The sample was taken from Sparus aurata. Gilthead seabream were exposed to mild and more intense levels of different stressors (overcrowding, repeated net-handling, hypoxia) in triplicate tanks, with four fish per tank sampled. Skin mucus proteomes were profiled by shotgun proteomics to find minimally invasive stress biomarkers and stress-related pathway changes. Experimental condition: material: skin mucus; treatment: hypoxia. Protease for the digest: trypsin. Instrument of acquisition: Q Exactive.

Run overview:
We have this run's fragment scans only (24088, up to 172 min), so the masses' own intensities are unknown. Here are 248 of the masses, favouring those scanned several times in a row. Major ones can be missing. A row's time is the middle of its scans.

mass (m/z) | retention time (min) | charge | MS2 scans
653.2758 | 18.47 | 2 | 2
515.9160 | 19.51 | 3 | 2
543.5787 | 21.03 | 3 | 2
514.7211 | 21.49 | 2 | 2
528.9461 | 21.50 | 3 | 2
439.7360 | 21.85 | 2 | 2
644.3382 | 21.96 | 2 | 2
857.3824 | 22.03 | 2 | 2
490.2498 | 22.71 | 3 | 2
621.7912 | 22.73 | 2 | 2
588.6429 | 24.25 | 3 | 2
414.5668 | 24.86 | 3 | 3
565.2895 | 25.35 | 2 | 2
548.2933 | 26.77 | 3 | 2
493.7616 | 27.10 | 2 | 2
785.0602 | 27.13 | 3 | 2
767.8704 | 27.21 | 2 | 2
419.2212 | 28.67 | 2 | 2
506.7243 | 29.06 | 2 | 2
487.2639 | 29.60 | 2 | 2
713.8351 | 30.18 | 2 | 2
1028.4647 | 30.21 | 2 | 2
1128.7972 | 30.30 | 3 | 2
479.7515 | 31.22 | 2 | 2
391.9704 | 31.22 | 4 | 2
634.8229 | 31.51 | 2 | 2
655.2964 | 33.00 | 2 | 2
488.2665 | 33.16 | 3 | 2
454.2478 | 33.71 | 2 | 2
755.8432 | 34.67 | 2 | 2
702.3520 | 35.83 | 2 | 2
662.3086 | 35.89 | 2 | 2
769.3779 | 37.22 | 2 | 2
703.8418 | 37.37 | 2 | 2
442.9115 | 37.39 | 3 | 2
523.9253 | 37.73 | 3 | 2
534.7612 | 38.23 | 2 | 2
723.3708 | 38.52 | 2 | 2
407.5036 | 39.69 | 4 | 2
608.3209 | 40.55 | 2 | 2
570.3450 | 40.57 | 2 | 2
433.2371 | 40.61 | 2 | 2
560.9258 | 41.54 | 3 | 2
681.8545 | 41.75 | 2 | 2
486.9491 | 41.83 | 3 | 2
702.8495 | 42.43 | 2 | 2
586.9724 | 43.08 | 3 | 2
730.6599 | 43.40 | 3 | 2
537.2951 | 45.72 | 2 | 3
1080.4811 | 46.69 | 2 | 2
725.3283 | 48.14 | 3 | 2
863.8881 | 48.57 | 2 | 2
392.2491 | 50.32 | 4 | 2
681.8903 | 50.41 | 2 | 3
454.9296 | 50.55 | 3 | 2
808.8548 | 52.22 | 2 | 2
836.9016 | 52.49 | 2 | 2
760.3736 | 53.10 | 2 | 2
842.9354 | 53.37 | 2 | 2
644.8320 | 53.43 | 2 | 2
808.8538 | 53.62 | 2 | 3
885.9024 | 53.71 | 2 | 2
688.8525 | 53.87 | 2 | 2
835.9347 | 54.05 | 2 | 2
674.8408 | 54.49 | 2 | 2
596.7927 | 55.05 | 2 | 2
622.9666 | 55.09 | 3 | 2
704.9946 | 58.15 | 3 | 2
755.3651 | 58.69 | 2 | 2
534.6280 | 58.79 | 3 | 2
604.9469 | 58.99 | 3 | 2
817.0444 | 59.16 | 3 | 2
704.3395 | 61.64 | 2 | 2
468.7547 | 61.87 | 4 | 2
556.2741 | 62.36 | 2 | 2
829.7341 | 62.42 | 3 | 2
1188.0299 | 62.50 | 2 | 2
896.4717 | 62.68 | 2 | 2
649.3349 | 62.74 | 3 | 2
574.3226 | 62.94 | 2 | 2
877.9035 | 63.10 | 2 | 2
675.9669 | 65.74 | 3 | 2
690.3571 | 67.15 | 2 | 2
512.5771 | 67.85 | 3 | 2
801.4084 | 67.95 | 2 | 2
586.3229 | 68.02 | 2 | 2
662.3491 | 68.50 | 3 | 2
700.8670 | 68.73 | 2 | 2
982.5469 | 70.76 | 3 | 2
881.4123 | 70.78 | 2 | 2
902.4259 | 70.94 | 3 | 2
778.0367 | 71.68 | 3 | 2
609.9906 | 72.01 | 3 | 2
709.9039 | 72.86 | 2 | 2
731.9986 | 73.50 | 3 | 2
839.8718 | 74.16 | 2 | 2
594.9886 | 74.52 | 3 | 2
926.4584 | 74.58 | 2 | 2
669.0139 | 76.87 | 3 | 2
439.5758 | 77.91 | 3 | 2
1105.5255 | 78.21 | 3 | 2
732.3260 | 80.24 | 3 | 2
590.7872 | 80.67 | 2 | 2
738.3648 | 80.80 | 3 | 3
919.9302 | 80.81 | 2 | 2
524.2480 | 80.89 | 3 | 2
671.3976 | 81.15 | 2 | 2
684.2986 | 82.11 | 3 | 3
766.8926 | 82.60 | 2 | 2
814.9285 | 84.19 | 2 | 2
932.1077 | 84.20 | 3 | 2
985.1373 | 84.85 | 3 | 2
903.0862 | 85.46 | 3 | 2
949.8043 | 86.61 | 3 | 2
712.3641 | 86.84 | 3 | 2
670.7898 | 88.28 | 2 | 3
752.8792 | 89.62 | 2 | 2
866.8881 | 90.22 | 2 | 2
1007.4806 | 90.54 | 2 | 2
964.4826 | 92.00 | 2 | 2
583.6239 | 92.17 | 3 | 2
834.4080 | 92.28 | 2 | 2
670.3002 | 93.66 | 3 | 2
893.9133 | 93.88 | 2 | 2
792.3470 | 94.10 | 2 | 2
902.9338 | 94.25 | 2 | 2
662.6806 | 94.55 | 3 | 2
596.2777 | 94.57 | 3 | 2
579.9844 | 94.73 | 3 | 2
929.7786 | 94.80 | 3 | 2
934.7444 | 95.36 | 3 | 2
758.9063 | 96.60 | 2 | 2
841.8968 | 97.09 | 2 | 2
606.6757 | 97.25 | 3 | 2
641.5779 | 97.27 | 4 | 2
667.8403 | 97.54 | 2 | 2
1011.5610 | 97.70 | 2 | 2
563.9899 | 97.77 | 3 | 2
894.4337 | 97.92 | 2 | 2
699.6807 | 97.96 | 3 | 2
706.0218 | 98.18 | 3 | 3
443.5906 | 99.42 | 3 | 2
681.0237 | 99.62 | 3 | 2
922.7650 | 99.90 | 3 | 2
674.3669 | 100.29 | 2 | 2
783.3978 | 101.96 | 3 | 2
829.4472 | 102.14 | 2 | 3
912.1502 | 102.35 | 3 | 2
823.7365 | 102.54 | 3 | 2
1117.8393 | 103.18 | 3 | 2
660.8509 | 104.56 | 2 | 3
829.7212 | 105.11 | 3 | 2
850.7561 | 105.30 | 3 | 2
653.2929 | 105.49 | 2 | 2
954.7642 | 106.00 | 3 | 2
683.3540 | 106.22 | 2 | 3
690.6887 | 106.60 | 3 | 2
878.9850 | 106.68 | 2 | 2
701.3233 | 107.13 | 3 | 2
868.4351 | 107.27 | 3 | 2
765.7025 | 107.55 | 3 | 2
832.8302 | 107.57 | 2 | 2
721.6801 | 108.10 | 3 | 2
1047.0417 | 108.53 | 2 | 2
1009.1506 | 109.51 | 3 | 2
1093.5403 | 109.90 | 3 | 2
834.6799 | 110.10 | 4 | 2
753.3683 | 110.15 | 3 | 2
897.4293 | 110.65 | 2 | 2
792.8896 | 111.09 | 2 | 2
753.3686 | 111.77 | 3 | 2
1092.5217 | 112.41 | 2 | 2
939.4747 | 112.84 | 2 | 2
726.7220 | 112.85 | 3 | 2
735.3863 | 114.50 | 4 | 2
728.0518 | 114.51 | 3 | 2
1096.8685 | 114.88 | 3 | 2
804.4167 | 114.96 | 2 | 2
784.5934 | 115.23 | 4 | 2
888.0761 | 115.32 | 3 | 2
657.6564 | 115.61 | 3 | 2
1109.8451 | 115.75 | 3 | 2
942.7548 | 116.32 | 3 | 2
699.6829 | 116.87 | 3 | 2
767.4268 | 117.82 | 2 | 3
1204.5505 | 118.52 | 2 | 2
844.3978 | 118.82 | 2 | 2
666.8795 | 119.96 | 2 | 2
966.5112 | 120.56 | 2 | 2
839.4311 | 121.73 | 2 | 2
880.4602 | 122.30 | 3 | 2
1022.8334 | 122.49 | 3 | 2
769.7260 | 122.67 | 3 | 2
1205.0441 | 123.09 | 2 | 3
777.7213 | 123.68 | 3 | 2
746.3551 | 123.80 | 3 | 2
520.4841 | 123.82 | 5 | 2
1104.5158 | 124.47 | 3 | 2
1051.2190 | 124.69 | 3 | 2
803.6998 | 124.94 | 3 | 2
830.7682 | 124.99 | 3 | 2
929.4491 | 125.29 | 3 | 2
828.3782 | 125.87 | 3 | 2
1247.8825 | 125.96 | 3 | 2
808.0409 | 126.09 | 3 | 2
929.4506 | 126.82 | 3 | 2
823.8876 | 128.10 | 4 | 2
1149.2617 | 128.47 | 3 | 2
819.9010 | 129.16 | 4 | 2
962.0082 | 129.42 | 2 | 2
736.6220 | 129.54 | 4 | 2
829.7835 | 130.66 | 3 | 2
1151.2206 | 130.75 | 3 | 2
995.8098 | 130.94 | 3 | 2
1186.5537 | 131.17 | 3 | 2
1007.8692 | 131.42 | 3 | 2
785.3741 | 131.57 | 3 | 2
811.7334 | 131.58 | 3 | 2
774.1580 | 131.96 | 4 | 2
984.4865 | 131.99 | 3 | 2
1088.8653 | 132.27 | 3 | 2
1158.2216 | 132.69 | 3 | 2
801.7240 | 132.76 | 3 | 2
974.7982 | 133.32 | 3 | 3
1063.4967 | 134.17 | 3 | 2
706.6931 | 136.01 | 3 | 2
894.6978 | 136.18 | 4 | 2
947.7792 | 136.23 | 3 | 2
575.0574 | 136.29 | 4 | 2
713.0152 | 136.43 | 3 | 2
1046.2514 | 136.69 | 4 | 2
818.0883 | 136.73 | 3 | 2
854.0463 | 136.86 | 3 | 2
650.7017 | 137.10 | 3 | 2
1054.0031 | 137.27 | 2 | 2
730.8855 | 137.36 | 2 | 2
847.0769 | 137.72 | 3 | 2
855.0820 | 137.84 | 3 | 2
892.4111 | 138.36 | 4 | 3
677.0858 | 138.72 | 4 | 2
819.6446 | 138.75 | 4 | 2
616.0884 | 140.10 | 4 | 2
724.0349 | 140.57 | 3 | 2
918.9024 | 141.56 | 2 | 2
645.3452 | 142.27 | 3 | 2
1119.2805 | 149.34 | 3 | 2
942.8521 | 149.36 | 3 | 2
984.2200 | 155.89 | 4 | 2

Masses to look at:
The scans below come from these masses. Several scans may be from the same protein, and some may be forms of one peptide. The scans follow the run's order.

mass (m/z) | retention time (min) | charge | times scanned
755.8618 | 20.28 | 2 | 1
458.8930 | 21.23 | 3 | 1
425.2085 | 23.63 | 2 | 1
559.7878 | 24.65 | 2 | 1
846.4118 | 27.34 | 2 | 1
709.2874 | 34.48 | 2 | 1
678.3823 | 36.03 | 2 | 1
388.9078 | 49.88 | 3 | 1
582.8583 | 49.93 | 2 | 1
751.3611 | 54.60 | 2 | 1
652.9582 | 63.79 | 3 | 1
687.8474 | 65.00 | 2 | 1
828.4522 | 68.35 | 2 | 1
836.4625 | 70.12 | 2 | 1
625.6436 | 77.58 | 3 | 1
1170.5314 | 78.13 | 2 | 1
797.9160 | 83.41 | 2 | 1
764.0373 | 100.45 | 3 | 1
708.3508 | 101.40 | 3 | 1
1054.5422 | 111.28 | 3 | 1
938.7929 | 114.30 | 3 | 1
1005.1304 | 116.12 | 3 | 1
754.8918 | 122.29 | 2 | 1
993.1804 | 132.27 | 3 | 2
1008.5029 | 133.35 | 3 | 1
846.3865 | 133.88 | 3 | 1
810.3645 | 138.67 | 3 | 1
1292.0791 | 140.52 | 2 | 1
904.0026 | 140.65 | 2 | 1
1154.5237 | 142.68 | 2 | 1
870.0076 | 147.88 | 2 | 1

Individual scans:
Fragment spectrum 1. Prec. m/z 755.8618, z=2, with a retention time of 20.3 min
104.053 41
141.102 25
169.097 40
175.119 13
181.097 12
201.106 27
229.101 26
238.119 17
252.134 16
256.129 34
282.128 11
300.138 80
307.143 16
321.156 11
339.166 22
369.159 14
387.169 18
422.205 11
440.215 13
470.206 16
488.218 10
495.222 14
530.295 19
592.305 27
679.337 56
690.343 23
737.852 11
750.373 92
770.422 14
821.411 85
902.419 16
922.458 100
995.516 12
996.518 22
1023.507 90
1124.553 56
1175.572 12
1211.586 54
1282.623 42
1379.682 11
Proposed peptides:
- MPASTTTAASGTATSR 99%
Protein: Eukaryotic translation initiation factor 3 subunit L (EIF3L, A0A671XI04)
Assigned peaks: 104.05 = M immonium | 141.10 = int(PA-CO) | 169.10 = int(PA) | 175.12 = y1 | 201.11 = a2 | 229.10 = b2 | 238.12 = int(PAS-H2O) | 256.13 = int(PAS) | 282.13 = b3-H2O | 300.14 = b3 | 369.16 = b4-H2O | 387.17 = b4 | 470.21 = b5-H2O | 488.22 = b5 | 592.31 = y6 | 679.34 = y7 | 690.34 = y15 2+ | 750.37 = y8 | 821.41 = y9 | 922.46 = y10 | 1023.51 = y11 | 1124.55 = y12 | 1211.59 = y13 | 1282.62 = y14 | 1379.68 = y15

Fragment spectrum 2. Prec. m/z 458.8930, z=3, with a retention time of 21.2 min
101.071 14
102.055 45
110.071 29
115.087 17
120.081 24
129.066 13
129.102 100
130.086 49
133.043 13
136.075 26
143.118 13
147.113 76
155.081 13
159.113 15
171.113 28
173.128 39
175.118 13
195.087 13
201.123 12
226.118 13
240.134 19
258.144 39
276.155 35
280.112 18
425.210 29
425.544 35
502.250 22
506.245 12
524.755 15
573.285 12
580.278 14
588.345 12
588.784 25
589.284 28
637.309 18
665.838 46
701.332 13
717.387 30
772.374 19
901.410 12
Proposed peptides:
- TPQGRFDAPEEK 99%
Protein: Succinate dehydrogenase assembly factor 4, mitochondrial (SDHAF4, A0A2D1CH61)
Assigned peaks: 101.07 = Q immonium | 102.06 = E immonium | 120.08 = F immonium | 129.10 = y1-H2O | 130.09 = y1-NH3 | 147.11 = y1 | 171.11 = a2 | 258.14 = y2-H2O | 276.16 = y2 | 425.21 = y11 3+ | 425.54 = y11 3+ isotope | 502.25 = y4 | 524.76 = y9 2+ | 573.29 = y5 | 588.78 = y10 2+ | 589.28 = y10 2+ isotope | 637.31 = y11 2+ | 701.33 = int(PQGRFD)

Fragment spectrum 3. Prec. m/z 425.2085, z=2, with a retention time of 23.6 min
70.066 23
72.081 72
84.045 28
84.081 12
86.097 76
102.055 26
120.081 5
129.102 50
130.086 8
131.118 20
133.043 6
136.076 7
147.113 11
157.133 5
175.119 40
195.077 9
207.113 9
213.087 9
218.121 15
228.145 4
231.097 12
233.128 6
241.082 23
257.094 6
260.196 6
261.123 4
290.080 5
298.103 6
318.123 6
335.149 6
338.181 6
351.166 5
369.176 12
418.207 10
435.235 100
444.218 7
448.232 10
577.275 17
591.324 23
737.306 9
Proposed peptides:
- EEGVPYR 95%
Protein: Dihydrolipoyl dehydrogenase (DLD, A0A671UEK6)
Assigned peaks: 70.07 = P immonium | 72.08 = V immonium | 84.05 = E-H2O immonium | 102.06 = a1 | 136.08 = Y immonium | 175.12 = y1 | 231.10 = a2 | 233.13 = int(PY-CO) | 241.08 = b2-H2O | 261.12 = int(PY) | 298.10 = b3-H2O | 338.18 = y2 | 418.21 = y3-NH3 | 435.24 = y3 | 591.32 = y5

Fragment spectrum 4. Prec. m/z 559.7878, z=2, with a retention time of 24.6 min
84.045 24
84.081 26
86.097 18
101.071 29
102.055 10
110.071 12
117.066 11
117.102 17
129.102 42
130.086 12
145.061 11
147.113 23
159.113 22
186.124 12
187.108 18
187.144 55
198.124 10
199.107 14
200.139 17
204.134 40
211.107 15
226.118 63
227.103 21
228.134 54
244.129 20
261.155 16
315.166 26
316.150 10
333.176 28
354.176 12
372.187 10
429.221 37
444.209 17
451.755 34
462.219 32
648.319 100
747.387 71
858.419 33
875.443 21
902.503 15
Proposed peptides:
- GSVQVSVEEGK 99%
Protein: Bifunctional glutamate/proline--tRNA ligase (EPRS1, A0A671YUF6)
Assigned peaks: 84.05 = E-H2O immonium | 84.08 = K-NH3 immonium | 101.07 = Q immonium | 102.06 = E immonium | 117.07 = a2 | 129.10 = y1-H2O | 130.09 = y1-NH3 | 145.06 = b2 | 147.11 = y1 | 186.12 = y2-H2O | 187.11 = y2-NH3 | 200.14 = int(VQ-CO) | 204.13 = y2 | 226.12 = b3-H2O | 228.13 = int(VQ) | 244.13 = b3 | 315.17 = y3-H2O | 316.15 = y3-NH3 | 333.18 = y3 | 354.18 = b4-H2O | 372.19 = b4 | 429.22 = y8-H2O 2+ | 444.21 = y4-H2O | 462.22 = y4 | 648.32 = y6 | 747.39 = y7 | 858.42 = y8-NH3 | 875.44 = y8

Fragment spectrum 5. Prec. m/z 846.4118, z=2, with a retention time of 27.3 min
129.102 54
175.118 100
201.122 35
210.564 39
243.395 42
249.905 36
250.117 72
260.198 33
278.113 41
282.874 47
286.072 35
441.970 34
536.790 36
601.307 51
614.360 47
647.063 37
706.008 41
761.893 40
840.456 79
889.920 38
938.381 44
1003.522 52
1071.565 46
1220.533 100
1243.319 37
Proposed peptides:
- VEC(cam)GSRYPEAAPTVR 90%
Protein: Ubiquitin-conjugating enzyme E2 variant 2 (UBE2V2, A0A671UKY6)
Assigned peaks: 175.12 = y1 | 201.12 = a2 | 614.36 = y6 | 840.46 = y8 | 1003.52 = y9 | 1220.53 = b11

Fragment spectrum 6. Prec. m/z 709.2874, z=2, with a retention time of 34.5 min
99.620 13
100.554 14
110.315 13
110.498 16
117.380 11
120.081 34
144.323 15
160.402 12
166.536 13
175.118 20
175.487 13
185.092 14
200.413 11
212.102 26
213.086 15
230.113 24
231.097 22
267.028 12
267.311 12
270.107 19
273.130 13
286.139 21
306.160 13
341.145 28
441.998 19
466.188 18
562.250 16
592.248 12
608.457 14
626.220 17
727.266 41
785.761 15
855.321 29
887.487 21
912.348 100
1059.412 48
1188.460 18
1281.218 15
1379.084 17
Proposed peptides:
- AGTEFGQTC(cam)C(cam)MR 99%
Protein: Bifunctional glutamate/proline--tRNA ligase (EPRS1, A0A671YUF6)
Assigned peaks: 120.08 = F immonium | 175.12 = y1 | 212.10 = b3-H2O | 213.09 = int(TE-H2O) | 230.11 = b3 | 231.10 = int(TE) | 306.16 = y2 | 341.15 = b4-H2O | 466.19 = y3 | 626.22 = y4 | 727.27 = y5 | 855.32 = y6 | 912.35 = y7 | 1059.41 = y8 | 1188.46 = y9

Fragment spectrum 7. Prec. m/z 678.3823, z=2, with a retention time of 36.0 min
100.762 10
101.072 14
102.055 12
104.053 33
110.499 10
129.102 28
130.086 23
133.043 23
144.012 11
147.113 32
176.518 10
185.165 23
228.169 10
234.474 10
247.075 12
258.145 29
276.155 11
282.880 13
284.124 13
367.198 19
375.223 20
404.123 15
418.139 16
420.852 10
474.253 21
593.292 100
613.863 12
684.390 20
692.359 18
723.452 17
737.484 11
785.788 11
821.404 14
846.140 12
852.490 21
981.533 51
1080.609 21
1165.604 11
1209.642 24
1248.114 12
Proposed peptides:
- VTIRGPVEEVEK 90%
Protein: Vigilin (HDLBP, A0A671VJ82)
Assigned peaks: 102.06 = E immonium | 129.10 = y1-H2O | 130.09 = y1-NH3 | 147.11 = y1 | 258.15 = y2-H2O | 276.16 = y2 | 375.22 = y3 | 723.45 = b7 | 852.49 = b8 | 981.53 = b9 | 1080.61 = b10 | 1209.64 = b11
Probable second peptide in the scan: MDC(cam)QEVPEGYK (2+, m/z 678.28): 247.08 = b2 | 367.20 = y3 | 593.29 = y5 | 692.36 = y6 | 821.40 = y7

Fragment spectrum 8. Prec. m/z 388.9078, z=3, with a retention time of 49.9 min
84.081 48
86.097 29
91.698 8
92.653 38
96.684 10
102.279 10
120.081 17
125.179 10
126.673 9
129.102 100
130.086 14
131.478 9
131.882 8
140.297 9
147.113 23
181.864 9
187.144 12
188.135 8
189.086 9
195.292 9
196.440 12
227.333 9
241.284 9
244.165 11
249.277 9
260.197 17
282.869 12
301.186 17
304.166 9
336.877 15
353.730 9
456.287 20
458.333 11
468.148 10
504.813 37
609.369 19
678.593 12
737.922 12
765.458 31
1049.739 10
Proposed peptides:
- GVPIRLEVGPK 99%
Protein: Bifunctional glutamate/proline--tRNA ligase (EPRS1, A0A671YUF6)
Assigned peaks: 84.08 = K-NH3 immonium | 86.10 = L/I immonium | 129.10 = a2 | 130.09 = y1-NH3 | 147.11 = y1 | 244.17 = y2 | 301.19 = y3 | 336.88 = y9 3+ | 456.29 = y8 2+ | 504.81 = y9 2+ | 609.37 = int(PIRLE) | 765.46 = b7

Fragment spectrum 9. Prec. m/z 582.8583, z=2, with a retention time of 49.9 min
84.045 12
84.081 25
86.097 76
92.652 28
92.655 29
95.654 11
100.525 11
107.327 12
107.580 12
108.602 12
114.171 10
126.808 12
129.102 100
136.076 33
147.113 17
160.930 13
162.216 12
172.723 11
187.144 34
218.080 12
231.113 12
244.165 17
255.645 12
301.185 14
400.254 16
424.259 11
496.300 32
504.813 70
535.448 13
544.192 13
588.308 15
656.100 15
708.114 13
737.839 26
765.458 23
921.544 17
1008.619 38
The same neutral mass as scan 8, in a different charge state and at about the same time. The peaks in common include scan 8's b7, y1, y2, y3 and y9 2+.
Proposed peptides:
- GVPIRLEVGPK 99%
Protein: Bifunctional glutamate/proline--tRNA ligase (EPRS1, A0A671YUF6)
Assigned peaks: 84.05 = E-H2O immonium | 84.08 = K-NH3 immonium | 86.10 = L/I immonium | 129.10 = a2 | 147.11 = y1 | 244.17 = y2 | 301.19 = y3 | 400.25 = y4 | 424.26 = b8-NH3 2+ | 496.30 = y9-NH3 2+ | 504.81 = y9 2+ | 765.46 = b7 | 921.54 = b9 | 1008.62 = y9

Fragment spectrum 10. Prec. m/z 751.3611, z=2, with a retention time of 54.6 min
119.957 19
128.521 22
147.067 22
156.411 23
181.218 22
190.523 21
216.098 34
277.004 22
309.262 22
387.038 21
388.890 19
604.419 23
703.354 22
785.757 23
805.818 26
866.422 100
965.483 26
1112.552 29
Proposed peptides:
- SSSQFVYSTVDGPK 90%
Protein: Plakophilin 1b (PKP1, A0A671YUV4)
Assigned peaks: 703.35 = y7 | 866.42 = y8 | 965.48 = y9 | 1112.55 = y10

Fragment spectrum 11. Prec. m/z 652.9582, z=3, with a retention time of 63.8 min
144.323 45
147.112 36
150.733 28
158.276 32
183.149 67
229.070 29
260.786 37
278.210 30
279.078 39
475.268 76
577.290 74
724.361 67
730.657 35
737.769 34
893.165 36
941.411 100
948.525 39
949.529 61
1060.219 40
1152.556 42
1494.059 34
Proposed peptides:
- SNSVDDTSPIGC(cam)FSQQSK 60%
Protein: Plakophilin 1b (PKP1, A0A671YUV4), if the peptide is right
Assigned peaks: 147.11 = y1 | 577.29 = y5 | 724.36 = y6 | 941.41 = y8

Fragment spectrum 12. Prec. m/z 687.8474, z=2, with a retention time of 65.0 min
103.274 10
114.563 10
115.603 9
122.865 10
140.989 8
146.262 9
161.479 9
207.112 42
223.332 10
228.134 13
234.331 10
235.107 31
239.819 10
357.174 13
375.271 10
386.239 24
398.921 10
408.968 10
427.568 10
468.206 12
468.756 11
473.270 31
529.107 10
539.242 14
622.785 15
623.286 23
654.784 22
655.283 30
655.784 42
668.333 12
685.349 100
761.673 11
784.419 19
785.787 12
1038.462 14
Proposed peptides:
- SFINEVPDSPAAK 90%
Protein: NUBP iron-sulfur cluster assembly factor 1, cytosolic (NUBP1, A0A671XUI6)
Assigned peaks: 207.11 = a2 | 228.13 = int(IN) | 235.11 = b2 | 357.17 = int(INE) | 386.24 = y4 | 468.21 = int(PDSPA) | 473.27 = y5 | 539.24 = int(PDSPAA) | 685.35 = y7 | 784.42 = y8

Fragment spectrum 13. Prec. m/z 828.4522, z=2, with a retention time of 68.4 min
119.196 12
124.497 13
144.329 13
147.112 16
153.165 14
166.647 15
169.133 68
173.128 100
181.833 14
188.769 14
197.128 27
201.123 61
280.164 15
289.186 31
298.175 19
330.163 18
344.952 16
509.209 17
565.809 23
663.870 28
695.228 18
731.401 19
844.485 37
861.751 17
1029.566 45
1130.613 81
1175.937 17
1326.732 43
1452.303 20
Proposed peptides:
- SLEPVTGQLNNTIAAK 99%
Protein: Enhancer of mRNA-decapping protein 4 (EDC4, A0A671V9L7)
Assigned peaks: 147.11 = y1 | 169.13 = int(PV-CO) | 173.13 = a2 | 197.13 = int(PV) | 201.12 = b2 | 280.16 = int(PVT-H2O) | 289.19 = y3 | 298.18 = int(PVT) | 330.16 = b3 | 565.81 = y11 2+ | 663.87 = y13 2+ | 731.40 = y7 | 844.49 = y8 | 1029.57 = y10 | 1130.61 = y11 | 1326.73 = y13

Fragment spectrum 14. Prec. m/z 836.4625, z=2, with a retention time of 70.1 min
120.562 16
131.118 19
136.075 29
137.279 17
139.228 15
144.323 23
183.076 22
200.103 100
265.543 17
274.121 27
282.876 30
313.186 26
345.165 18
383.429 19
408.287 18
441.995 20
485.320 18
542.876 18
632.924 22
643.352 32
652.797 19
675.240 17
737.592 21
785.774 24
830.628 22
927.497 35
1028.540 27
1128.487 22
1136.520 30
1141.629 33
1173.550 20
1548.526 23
Proposed peptides:
- AQLFALTGVQPDRQK 90%
Protein: Ubiquitin carboxyl-terminal hydrolase (USP14, A0A671Y160)
Assigned peaks: 183.08 = b2-NH3 | 200.10 = b2 | 313.19 = b3 | 643.35 = y5 | 927.50 = y8 | 1028.54 = y9 | 1141.63 = y10

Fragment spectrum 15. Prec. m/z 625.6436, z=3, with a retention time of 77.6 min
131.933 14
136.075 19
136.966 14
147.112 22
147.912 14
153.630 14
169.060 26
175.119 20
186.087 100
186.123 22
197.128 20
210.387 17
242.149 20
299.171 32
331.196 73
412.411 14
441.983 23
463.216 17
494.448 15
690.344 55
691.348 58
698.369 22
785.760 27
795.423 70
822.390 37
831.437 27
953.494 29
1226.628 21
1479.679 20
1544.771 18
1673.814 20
Proposed peptides:
- ANSYNVSSVSAPSWLHR 90%
Protein: Vigilin (HDLBP, A0A671VJ82)
Assigned peaks: 136.08 = Y immonium | 169.06 = b2-NH3 | 175.12 = y1 | 186.09 = b2 | 698.37 = y5 | 795.42 = y6 | 953.49 = y8 | 1226.63 = y11

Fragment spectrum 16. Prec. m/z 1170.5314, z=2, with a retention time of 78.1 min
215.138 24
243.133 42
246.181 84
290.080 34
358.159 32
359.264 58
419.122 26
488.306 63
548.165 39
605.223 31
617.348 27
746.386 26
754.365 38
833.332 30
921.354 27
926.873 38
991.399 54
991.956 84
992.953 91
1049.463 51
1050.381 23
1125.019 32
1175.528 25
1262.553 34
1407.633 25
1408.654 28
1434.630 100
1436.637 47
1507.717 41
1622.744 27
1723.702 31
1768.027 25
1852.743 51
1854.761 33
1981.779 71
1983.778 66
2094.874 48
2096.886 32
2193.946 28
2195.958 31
Proposed peptides:
- IEDSC(cam)IDVSRC(cam)VC(cam)EEELVK 99%
Protein: Cofilin-1-like (LOC115596464, A0A671YQQ7)
Assigned peaks: 215.14 = a2 | 243.13 = b2 | 246.18 = y2 | 290.08 = int(C(cam)E) | 358.16 = b3 | 359.26 = y3 | 419.12 = int(C(cam)EE) | 488.31 = y4 | 548.17 = int(C(cam)EEE) | 605.22 = b5 | 617.35 = y5 | 746.39 = y6 | 754.37 = y12 2+ | 833.33 = b7 | 926.87 = b15 2+ | 991.40 = b16 2+ | 991.96 = y16 2+ | 1049.46 = y17 2+ | 1175.53 = b10 | 1408.65 = y11 | 1434.63 = b12 | 1507.72 = y12 | 1622.74 = y13 | 1723.70 = b14 | 1852.74 = b15 | 1981.78 = b16 | 2094.87 = b17 | 2193.95 = b18

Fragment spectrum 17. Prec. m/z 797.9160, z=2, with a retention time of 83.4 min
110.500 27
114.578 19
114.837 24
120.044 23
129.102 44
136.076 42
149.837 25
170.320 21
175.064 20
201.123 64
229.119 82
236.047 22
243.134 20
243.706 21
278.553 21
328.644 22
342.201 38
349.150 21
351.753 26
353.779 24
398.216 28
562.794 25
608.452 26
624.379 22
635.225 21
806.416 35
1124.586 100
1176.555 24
Proposed peptides:
- DLLEPGC(cam)SVLLNHK 90%
Protein: 26S proteasome regulatory subunit 4 (PSMC1, A0A671VGG5)
Assigned peaks: 129.10 = y1-H2O | 201.12 = a2 | 229.12 = b2 | 243.13 = int(LE) | 342.20 = b3 | 398.22 = y3 | 562.79 = y10 2+ | 624.38 = y5 | 1124.59 = y10

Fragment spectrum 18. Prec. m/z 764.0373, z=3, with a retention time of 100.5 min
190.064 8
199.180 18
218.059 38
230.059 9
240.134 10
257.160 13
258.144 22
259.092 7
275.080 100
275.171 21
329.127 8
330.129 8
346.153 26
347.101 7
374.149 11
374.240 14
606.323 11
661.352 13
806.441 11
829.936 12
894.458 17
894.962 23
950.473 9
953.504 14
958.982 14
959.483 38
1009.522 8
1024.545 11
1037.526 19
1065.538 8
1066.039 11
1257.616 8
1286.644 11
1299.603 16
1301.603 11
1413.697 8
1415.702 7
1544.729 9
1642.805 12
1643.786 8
Proposed peptides:
- C(cam)GGVEEAVNLLRDTDSAEVQK 99%
Protein: Plakophilin 1b (PKP1, A0A671YUV4)
Assigned peaks: 190.06 = a2 | 218.06 = b2 | 257.16 = y2-H2O | 258.14 = y2-NH3 | 259.09 = int(EE) | 275.08 = b3 | 275.17 = y2 | 330.13 = int(EEA) | 346.15 = a4 | 374.15 = b4 | 374.24 = y3 | 661.35 = y6 | 829.94 = y15 2+ | 894.46 = y16 2+ | 894.96 = y16 2+ isotope | 950.47 = y17-NH3 2+ | 958.98 = y17 2+ | 1065.54 = y20 2+ | 1066.04 = y20 2+ isotope

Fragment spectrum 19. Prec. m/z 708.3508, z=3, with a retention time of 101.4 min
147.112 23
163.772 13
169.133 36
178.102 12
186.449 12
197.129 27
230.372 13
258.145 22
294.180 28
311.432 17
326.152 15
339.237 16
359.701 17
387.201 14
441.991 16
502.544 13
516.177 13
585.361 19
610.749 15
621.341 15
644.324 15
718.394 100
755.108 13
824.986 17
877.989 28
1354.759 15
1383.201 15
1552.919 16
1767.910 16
Proposed peptides:
- EKFDAVELNTEEPPMVFK 90%
Protein: Ubiquitin carboxyl-terminal hydrolase (USP14, A0A671Y160)
Assigned peaks: 147.11 = y1 | 197.13 = y3 2+ | 258.15 = b2 | 294.18 = y2 | 326.15 = int(PPM) | 359.70 = y6 2+ | 387.20 = b3-H2O | 621.34 = y5 | 718.39 = y6

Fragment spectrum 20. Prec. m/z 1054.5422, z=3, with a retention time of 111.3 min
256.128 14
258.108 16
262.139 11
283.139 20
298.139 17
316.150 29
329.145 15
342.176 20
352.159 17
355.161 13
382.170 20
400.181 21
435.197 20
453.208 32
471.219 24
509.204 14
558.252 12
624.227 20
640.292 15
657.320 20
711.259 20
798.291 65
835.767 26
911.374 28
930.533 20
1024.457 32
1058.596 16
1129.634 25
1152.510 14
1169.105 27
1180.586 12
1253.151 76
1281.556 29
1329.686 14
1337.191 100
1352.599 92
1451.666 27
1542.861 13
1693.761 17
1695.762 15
Proposed peptides:
- AASTSAPAPASTSSGDLFSNIVAQGETVRQLK 60%
Protein: Bifunctional glutamate/proline--tRNA ligase (EPRS1, A0A671YUF6), if the peptide is right
Assigned peaks: 256.13 = int(SAP) | 400.18 = b5-H2O | 471.22 = b6-H2O | 657.32 = b8 | 930.53 = y8 | 1058.60 = y9 | 1129.63 = y10 | 1169.11 = y22 2+ | 1253.15 = y24 2+ | 1337.19 = y26 2+ | 1542.86 = y14
Probable second peptide in the scan: VTDVNQVAEQLLSSDSC(cam)DK (2+, m/z 1054.49): 262.14 = y2 | 316.15 = b3 | 509.20 = y4 | 624.23 = y5 | 711.26 = y6 | 798.29 = y7 | 911.37 = y8 | 1024.46 = y9 | 1281.56 = y11 | 1352.60 = y12 | 1451.67 = y13 | 1693.76 = y15

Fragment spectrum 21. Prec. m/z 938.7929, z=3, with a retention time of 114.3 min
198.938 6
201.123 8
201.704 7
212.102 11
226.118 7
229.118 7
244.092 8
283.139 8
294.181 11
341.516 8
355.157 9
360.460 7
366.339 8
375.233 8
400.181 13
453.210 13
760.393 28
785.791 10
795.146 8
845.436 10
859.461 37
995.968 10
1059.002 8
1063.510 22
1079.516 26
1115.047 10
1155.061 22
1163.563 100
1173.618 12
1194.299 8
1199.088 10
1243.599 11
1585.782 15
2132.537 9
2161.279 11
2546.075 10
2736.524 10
Proposed peptides:
- AASTSAPAPASTSSGDLFSNIVAQGETVR and a sodium ion in place of a proton (+21.982 Da), position not fixed by the fragments 40%
Protein: Bifunctional glutamate/proline--tRNA ligase (EPRS1, A0A671YUF6), if the peptide is right
Assigned peaks: 201.12 = int(TV) | 212.10 = b3-H2O | 375.23 = y3 | 400.18 = b5-H2O | 760.39 = y7 | 859.46 = y8 | 1079.52 = y21 2+ | 1115.05 = y22 2+ | 1155.06 = y23-NH3 2+ | 1163.56 = y23 2+ | 1173.62 = y11 | 1199.09 = y24 2+

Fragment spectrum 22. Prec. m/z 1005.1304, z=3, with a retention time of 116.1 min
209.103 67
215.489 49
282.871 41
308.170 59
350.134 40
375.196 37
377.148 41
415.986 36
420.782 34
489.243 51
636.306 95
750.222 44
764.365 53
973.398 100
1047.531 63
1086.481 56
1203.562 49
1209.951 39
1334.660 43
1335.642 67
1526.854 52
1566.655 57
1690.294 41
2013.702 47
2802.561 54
Proposed peptides:
- AHVYSEGNDIYDAMLNQTNLQFNNNK 90%
Protein: Poly [ADP-ribose] polymerase (PARP2, A0A671WGA3)
Assigned peaks: 209.10 = b2 | 308.17 = b3 | 350.13 = int(YDA) | 375.20 = y3 | 489.24 = y4 | 636.31 = y5 | 764.37 = y6 | 973.40 = b9 | 1086.48 = b10 | 1203.56 = y10-NH3 | 1566.66 = b14

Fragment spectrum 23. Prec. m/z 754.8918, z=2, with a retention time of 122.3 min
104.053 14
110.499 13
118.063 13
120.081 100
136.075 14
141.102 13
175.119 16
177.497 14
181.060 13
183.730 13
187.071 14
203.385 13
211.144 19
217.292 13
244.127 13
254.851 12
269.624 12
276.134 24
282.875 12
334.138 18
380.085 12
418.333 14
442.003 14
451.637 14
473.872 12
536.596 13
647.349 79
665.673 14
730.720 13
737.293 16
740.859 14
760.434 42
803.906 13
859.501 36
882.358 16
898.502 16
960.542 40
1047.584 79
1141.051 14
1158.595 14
Proposed peptides:
- DAFQSTVLPVFER 99%
Protein: Enhancer of mRNA-decapping protein 4 (EDC4, A0A671V9L7)
Assigned peaks: 120.08 = F immonium | 175.12 = y1 | 187.07 = b2 | 211.14 = int(LP) | 276.13 = int(FQ) | 334.14 = b3 | 647.35 = y5 | 760.43 = y6 | 859.50 = y7 | 960.54 = y8 | 1047.58 = y9

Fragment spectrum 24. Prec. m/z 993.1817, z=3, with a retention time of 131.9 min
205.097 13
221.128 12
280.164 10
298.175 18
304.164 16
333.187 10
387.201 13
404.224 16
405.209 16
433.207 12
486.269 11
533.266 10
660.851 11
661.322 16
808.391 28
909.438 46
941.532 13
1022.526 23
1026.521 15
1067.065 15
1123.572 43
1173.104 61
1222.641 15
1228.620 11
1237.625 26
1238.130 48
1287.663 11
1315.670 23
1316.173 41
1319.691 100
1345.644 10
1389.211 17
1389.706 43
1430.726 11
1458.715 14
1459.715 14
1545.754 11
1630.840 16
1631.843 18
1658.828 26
Proposed peptides:
- TVFGVEPDLTREGGSIPVTLTFQEATGR 99%
Protein: Cytosolic non-specific dipeptidase (CNDP2, A0A671W6L7)
Assigned peaks: 205.10 = int(FG) | 280.16 = int(SIP-H2O) | 298.18 = int(SIP) | 304.16 = int(VFG) | 333.19 = y3 | 387.20 = b4-H2O | 404.22 = y4 | 405.21 = b4 | 433.21 = int(FGVE) | 486.27 = b5-H2O | 533.27 = y5 | 661.32 = y6 | 808.39 = y7 | 909.44 = y8 | 1022.53 = y9 | 1067.07 = y20 2+ | 1123.57 = y10 | 1173.10 = y22 2+ | 1222.64 = y11 | 1228.62 = y23-H2O 2+ | 1237.63 = y23 2+ | 1238.13 = y23 2+ isotope | 1287.66 = b24 2+ | 1315.67 = y25 2+ | 1316.17 = y25 2+ isotope | 1319.69 = y12 | 1389.21 = y26 2+ | 1389.71 = y26 2+ isotope | 1430.73 = a14 | 1458.72 = b14 | 1459.72 = b14 isotope | 1545.75 = b15 | 1630.84 = a16 | 1631.84 = a16 isotope | 1658.83 = b16

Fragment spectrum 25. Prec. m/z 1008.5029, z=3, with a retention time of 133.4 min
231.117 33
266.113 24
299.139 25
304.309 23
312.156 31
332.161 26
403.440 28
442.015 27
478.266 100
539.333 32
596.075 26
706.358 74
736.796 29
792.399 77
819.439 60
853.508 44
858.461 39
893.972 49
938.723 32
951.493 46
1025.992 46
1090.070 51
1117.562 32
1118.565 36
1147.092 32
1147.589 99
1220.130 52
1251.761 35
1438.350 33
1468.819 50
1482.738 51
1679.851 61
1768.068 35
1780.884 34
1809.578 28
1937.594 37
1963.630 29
Proposed peptides:
- VMEGPAFNYLDAPATRVTGVDIPMPYAK 90%
Protein: Pyruvate dehydrogenase E1 component subunit beta (PDHB, A0A671XX00)
Assigned peaks: 231.12 = b2 | 332.16 = a3 | 478.27 = y4 | 706.36 = y6 | 819.44 = y7 | 858.46 = y16 2+ | 893.97 = y17 2+ | 951.49 = y18 2+ | 1220.13 = y22 2+

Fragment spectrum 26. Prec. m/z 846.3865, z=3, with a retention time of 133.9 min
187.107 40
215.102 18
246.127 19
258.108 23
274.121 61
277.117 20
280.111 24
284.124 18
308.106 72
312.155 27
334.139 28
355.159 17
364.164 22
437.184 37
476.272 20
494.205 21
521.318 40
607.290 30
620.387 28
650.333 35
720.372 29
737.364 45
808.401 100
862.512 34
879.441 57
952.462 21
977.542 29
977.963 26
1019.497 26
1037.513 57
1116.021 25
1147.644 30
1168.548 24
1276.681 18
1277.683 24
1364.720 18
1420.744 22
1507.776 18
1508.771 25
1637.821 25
Proposed peptides:
- FC(cam)FEGMEESGSEGLDELVFARK 90%
Protein: Cytosolic non-specific dipeptidase (CNDP2, A0A671W6L7)
Assigned peaks: 280.11 = a2 | 308.11 = b2 | 334.14 = int(FEG) | 521.32 = y4 | 620.39 = y5 | 862.51 = y7 | 977.54 = y8 | 1147.64 = y10 | 1276.68 = y11 | 1277.68 = y11 isotope | 1420.74 = y13 | 1507.78 = y14 | 1508.77 = y14 isotope
Probable second peptide in the scan: LC(cam)YVALDFEQEMGTAASSSSLEK (3+, m/z 846.06): 274.12 = b2 | 437.18 = b3 | 476.27 = y4 | 607.29 = b5 | 650.33 = y6 | 720.37 = b6 | 737.36 = y7 | 808.40 = y8 | 879.44 = y9 | 1037.51 = y11 | 1168.55 = y12

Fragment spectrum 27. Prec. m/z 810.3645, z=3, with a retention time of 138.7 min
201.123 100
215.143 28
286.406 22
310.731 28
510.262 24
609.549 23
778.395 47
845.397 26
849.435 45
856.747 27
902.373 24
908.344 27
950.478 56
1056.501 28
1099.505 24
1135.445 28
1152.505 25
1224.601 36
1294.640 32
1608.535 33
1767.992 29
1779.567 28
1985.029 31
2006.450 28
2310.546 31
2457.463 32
Proposed peptides:
- TGNESDDTLAMAC(cam)LTANC(cam)LLMK 60%
Protein: Plakophilin 1b (PKP1, A0A671YUV4), if the peptide is right
Assigned peaks: 778.40 = y6 | 849.44 = y7 | 950.48 = y8 | 1135.45 = b11 | 1294.64 = y11

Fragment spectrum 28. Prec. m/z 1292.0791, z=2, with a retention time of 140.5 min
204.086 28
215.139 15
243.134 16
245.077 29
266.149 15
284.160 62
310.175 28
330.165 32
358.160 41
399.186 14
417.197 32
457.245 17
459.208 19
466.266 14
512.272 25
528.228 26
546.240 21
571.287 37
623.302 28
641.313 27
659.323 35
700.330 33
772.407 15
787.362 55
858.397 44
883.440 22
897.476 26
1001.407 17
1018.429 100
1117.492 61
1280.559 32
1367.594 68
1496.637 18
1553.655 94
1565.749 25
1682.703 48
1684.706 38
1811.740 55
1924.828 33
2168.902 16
Proposed peptides:
- ISTLDELEEGESYVC(cam)ASENFYK 99%
Protein: Doublecortin domain-containing protein (dcx, A0A671YP67)
Assigned peaks: 215.14 = int(TL) | 243.13 = int(EL) | 245.08 = int(DE) | 284.16 = b3-H2O | 310.18 = y2 | 330.17 = int(TLD) | 358.16 = int(LDE) | 417.20 = int(STLD) | 457.25 = y3 | 459.21 = int(TLDE) | 512.27 = b5-H2O | 571.29 = y4 | 641.31 = b6-H2O | 659.32 = b6 | 700.33 = y5 | 772.41 = b7 | 787.36 = y6 | 858.40 = y7 | 883.44 = b8-H2O | 1001.41 = y8-NH3 | 1018.43 = y8 | 1117.49 = y9 | 1280.56 = y10 | 1367.59 = y11 | 1496.64 = y12 | 1553.66 = y13 | 1682.70 = y14 | 1811.74 = y15 | 1924.83 = y16 | 2168.90 = y18

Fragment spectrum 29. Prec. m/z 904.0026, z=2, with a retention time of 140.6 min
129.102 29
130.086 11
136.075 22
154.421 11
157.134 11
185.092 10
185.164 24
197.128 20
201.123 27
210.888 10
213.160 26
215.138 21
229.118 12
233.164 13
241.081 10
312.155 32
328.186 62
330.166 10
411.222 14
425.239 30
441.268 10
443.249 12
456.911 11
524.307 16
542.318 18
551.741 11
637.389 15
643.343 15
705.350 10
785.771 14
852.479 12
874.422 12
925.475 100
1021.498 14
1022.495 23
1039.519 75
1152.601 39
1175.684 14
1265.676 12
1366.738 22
Proposed peptides:
- VLDITLINPGQTFTFK 99%
Protein: Deoxyribonuclease-2-alpha (dnase2, A0A671WFH6)
Assigned peaks: 129.10 = y1-H2O | 130.09 = y1-NH3 | 185.16 = a2 | 197.13 = int(IT-H2O) | 201.12 = int(LD-CO) | 213.16 = b2 | 215.14 = int(IT) | 229.12 = int(LD) | 312.16 = int(DIT-H2O) | 328.19 = b3 | 330.17 = int(DIT) | 441.27 = b4 | 443.25 = int(LDIT) | 524.31 = b5-H2O | 542.32 = b5 | 637.39 = b6-H2O | 643.34 = y5 | 925.48 = y8 | 1021.50 = y9-H2O | 1022.50 = y9-NH3 | 1039.52 = y9 | 1152.60 = y10 | 1265.68 = y11 | 1366.74 = y12

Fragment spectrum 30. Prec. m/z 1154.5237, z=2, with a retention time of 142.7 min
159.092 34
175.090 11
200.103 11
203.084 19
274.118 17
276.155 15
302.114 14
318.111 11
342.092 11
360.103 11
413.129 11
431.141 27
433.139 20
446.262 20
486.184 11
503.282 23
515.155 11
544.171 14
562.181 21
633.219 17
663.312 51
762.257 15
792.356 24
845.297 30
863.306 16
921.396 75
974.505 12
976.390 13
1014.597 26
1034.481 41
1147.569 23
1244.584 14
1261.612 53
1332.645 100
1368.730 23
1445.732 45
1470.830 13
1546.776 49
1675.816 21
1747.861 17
Proposed peptides:
- MADDEAETIANLIEEC(cam)GGLEK 99%
Protein: Importin subunit alpha (KPNA4, A0A671V1C9)
Assigned peaks: 175.09 = a2 | 203.08 = b2 | 276.16 = y2 | 318.11 = b3 | 342.09 = int(DDE-H2O) | 360.10 = int(DDE) | 431.14 = int(ADDE) | 433.14 = b4 | 446.26 = y4 | 503.28 = y5 | 544.17 = b5-H2O | 562.18 = b5 | 633.22 = b6 | 663.31 = y6 | 762.26 = b7 | 792.36 = y7 | 845.30 = b8-H2O | 863.31 = b8 | 921.40 = y8 | 976.39 = b9 | 1034.48 = y9 | 1147.57 = y10 | 1244.58 = y11-NH3 | 1261.61 = y11 | 1332.65 = y12 | 1445.73 = y13 | 1546.78 = y14 | 1675.82 = y15

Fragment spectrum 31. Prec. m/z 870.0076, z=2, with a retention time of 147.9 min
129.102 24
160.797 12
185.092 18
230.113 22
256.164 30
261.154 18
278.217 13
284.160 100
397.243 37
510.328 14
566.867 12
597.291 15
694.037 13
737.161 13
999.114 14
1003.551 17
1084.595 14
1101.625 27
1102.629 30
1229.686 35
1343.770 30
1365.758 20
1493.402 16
Proposed peptides:
- (ac)-AAVLLQVLERTELNK 99%
Protein: Translocated promoter region, nuclear basket protein (TPR, A0A671VJL2)
Assigned peaks: 129.10 = y1-H2O | 185.09 = b2 | 256.16 = a3 | 261.15 = y2 | 284.16 = b3 | 397.24 = b4 | 510.33 = b5 | 1084.60 = y9-NH3 | 1101.63 = y9 | 1102.63 = y9 isotope | 1229.69 = y10 | 1365.76 = b12

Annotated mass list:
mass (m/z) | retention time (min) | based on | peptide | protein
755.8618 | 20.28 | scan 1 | MPASTTTAASGTATSR | EIF3L
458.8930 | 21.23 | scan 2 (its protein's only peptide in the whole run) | TPQGRFDAPEEK | SDHAF4 (rests on one peptide)
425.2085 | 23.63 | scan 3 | EEGVPYR | DLD
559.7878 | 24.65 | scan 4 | GSVQVSVEEGK | EPRS1
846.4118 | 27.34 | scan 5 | VEC(cam)GSRYPEAAPTVR | UBE2V2
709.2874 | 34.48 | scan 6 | AGTEFGQTC(cam)C(cam)MR | EPRS1
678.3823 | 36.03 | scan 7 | VTIRGPVEEVEK | HDLBP
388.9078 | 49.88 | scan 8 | GVPIRLEVGPK | EPRS1
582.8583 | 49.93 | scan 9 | GVPIRLEVGPK | EPRS1
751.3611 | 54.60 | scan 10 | SSSQFVYSTVDGPK | PKP1
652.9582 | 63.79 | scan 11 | SNSVDDTSPIGC(cam)FSQQSK (uncertain) | PKP1, if the peptide is right
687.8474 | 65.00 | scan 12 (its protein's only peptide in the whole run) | SFINEVPDSPAAK | NUBP1 (rests on one peptide)
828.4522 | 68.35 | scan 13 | SLEPVTGQLNNTIAAK | EDC4
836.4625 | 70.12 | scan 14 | AQLFALTGVQPDRQK | USP14
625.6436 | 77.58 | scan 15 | ANSYNVSSVSAPSWLHR | HDLBP
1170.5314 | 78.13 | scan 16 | IEDSC(cam)IDVSRC(cam)VC(cam)EEELVK | Cofilin-1-like (A0A671YQQ7)
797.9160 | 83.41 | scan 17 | DLLEPGC(cam)SVLLNHK | PSMC1
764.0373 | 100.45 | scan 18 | C(cam)GGVEEAVNLLRDTDSAEVQK | PKP1
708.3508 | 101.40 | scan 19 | EKFDAVELNTEEPPMVFK | USP14
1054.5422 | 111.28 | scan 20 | AASTSAPAPASTSSGDLFSNIVAQGETVRQLK (uncertain) | EPRS1, if the peptide is right
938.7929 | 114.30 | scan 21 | AASTSAPAPASTSSGDLFSNIVAQGETVR, carrying a sodium ion in place of a proton (+21.982 Da) at an undetermined site (only a guess) | EPRS1, if the peptide is right
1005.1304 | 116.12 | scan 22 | AHVYSEGNDIYDAMLNQTNLQFNNNK | PARP2
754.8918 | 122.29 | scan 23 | DAFQSTVLPVFER | EDC4
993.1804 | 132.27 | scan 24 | TVFGVEPDLTREGGSIPVTLTFQEATGR | CNDP2
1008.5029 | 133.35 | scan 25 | VMEGPAFNYLDAPATRVTGVDIPMPYAK | PDHB
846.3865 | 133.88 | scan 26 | FC(cam)FEGMEESGSEGLDELVFARK | CNDP2
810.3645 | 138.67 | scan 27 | TGNESDDTLAMAC(cam)LTANC(cam)LLMK (uncertain) | PKP1, if the peptide is right
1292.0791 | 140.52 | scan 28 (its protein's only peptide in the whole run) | ISTLDELEEGESYVC(cam)ASENFYK | dcx (rests on one peptide)
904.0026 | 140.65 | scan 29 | VLDITLINPGQTFTFK | dnase2
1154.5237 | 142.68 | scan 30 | MADDEAETIANLIEEC(cam)GGLEK | KPNA4
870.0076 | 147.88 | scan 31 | (ac)-AAVLLQVLERTELNK | TPR

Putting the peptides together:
- Scans 4, 6, 8 and 9: 3 peptides of Bifunctional glutamate/proline--tRNA ligase (EPRS1, A0A671YUF6). These scans cover residues 25-35, 326-337 and 1525-1535 of its 1675 residues. Scans 20 and 21 may belong here too.
- Scans 7 and 15: 2 peptides of Vigilin (HDLBP, A0A671VJ82). These scans cover residues 365-381 and 704-715 of its 1274 residues.
- Scans 10 and 18: 2 peptides of Plakophilin 1b (PKP1, A0A671YUV4). These scans cover residues 233-246 and 357-377 of its 754 residues. Scans 11 and 27 may belong here too.
- Scans 13 and 23: 2 peptides of Enhancer of mRNA-decapping protein 4 (EDC4, A0A671V9L7). These scans cover residues 1053-1068 and 1111-1123 of its 1393 residues.
- Scans 14 and 19: 2 peptides of Ubiquitin carboxyl-terminal hydrolase (USP14, A0A671Y160). These scans cover residues 13-45 of its 491 residues.
- Scans 24 and 26: 2 peptides of Cytosolic non-specific dipeptidase (CNDP2, A0A671W6L7). These scans cover residues 160-181 and 403-430 of its 474 residues.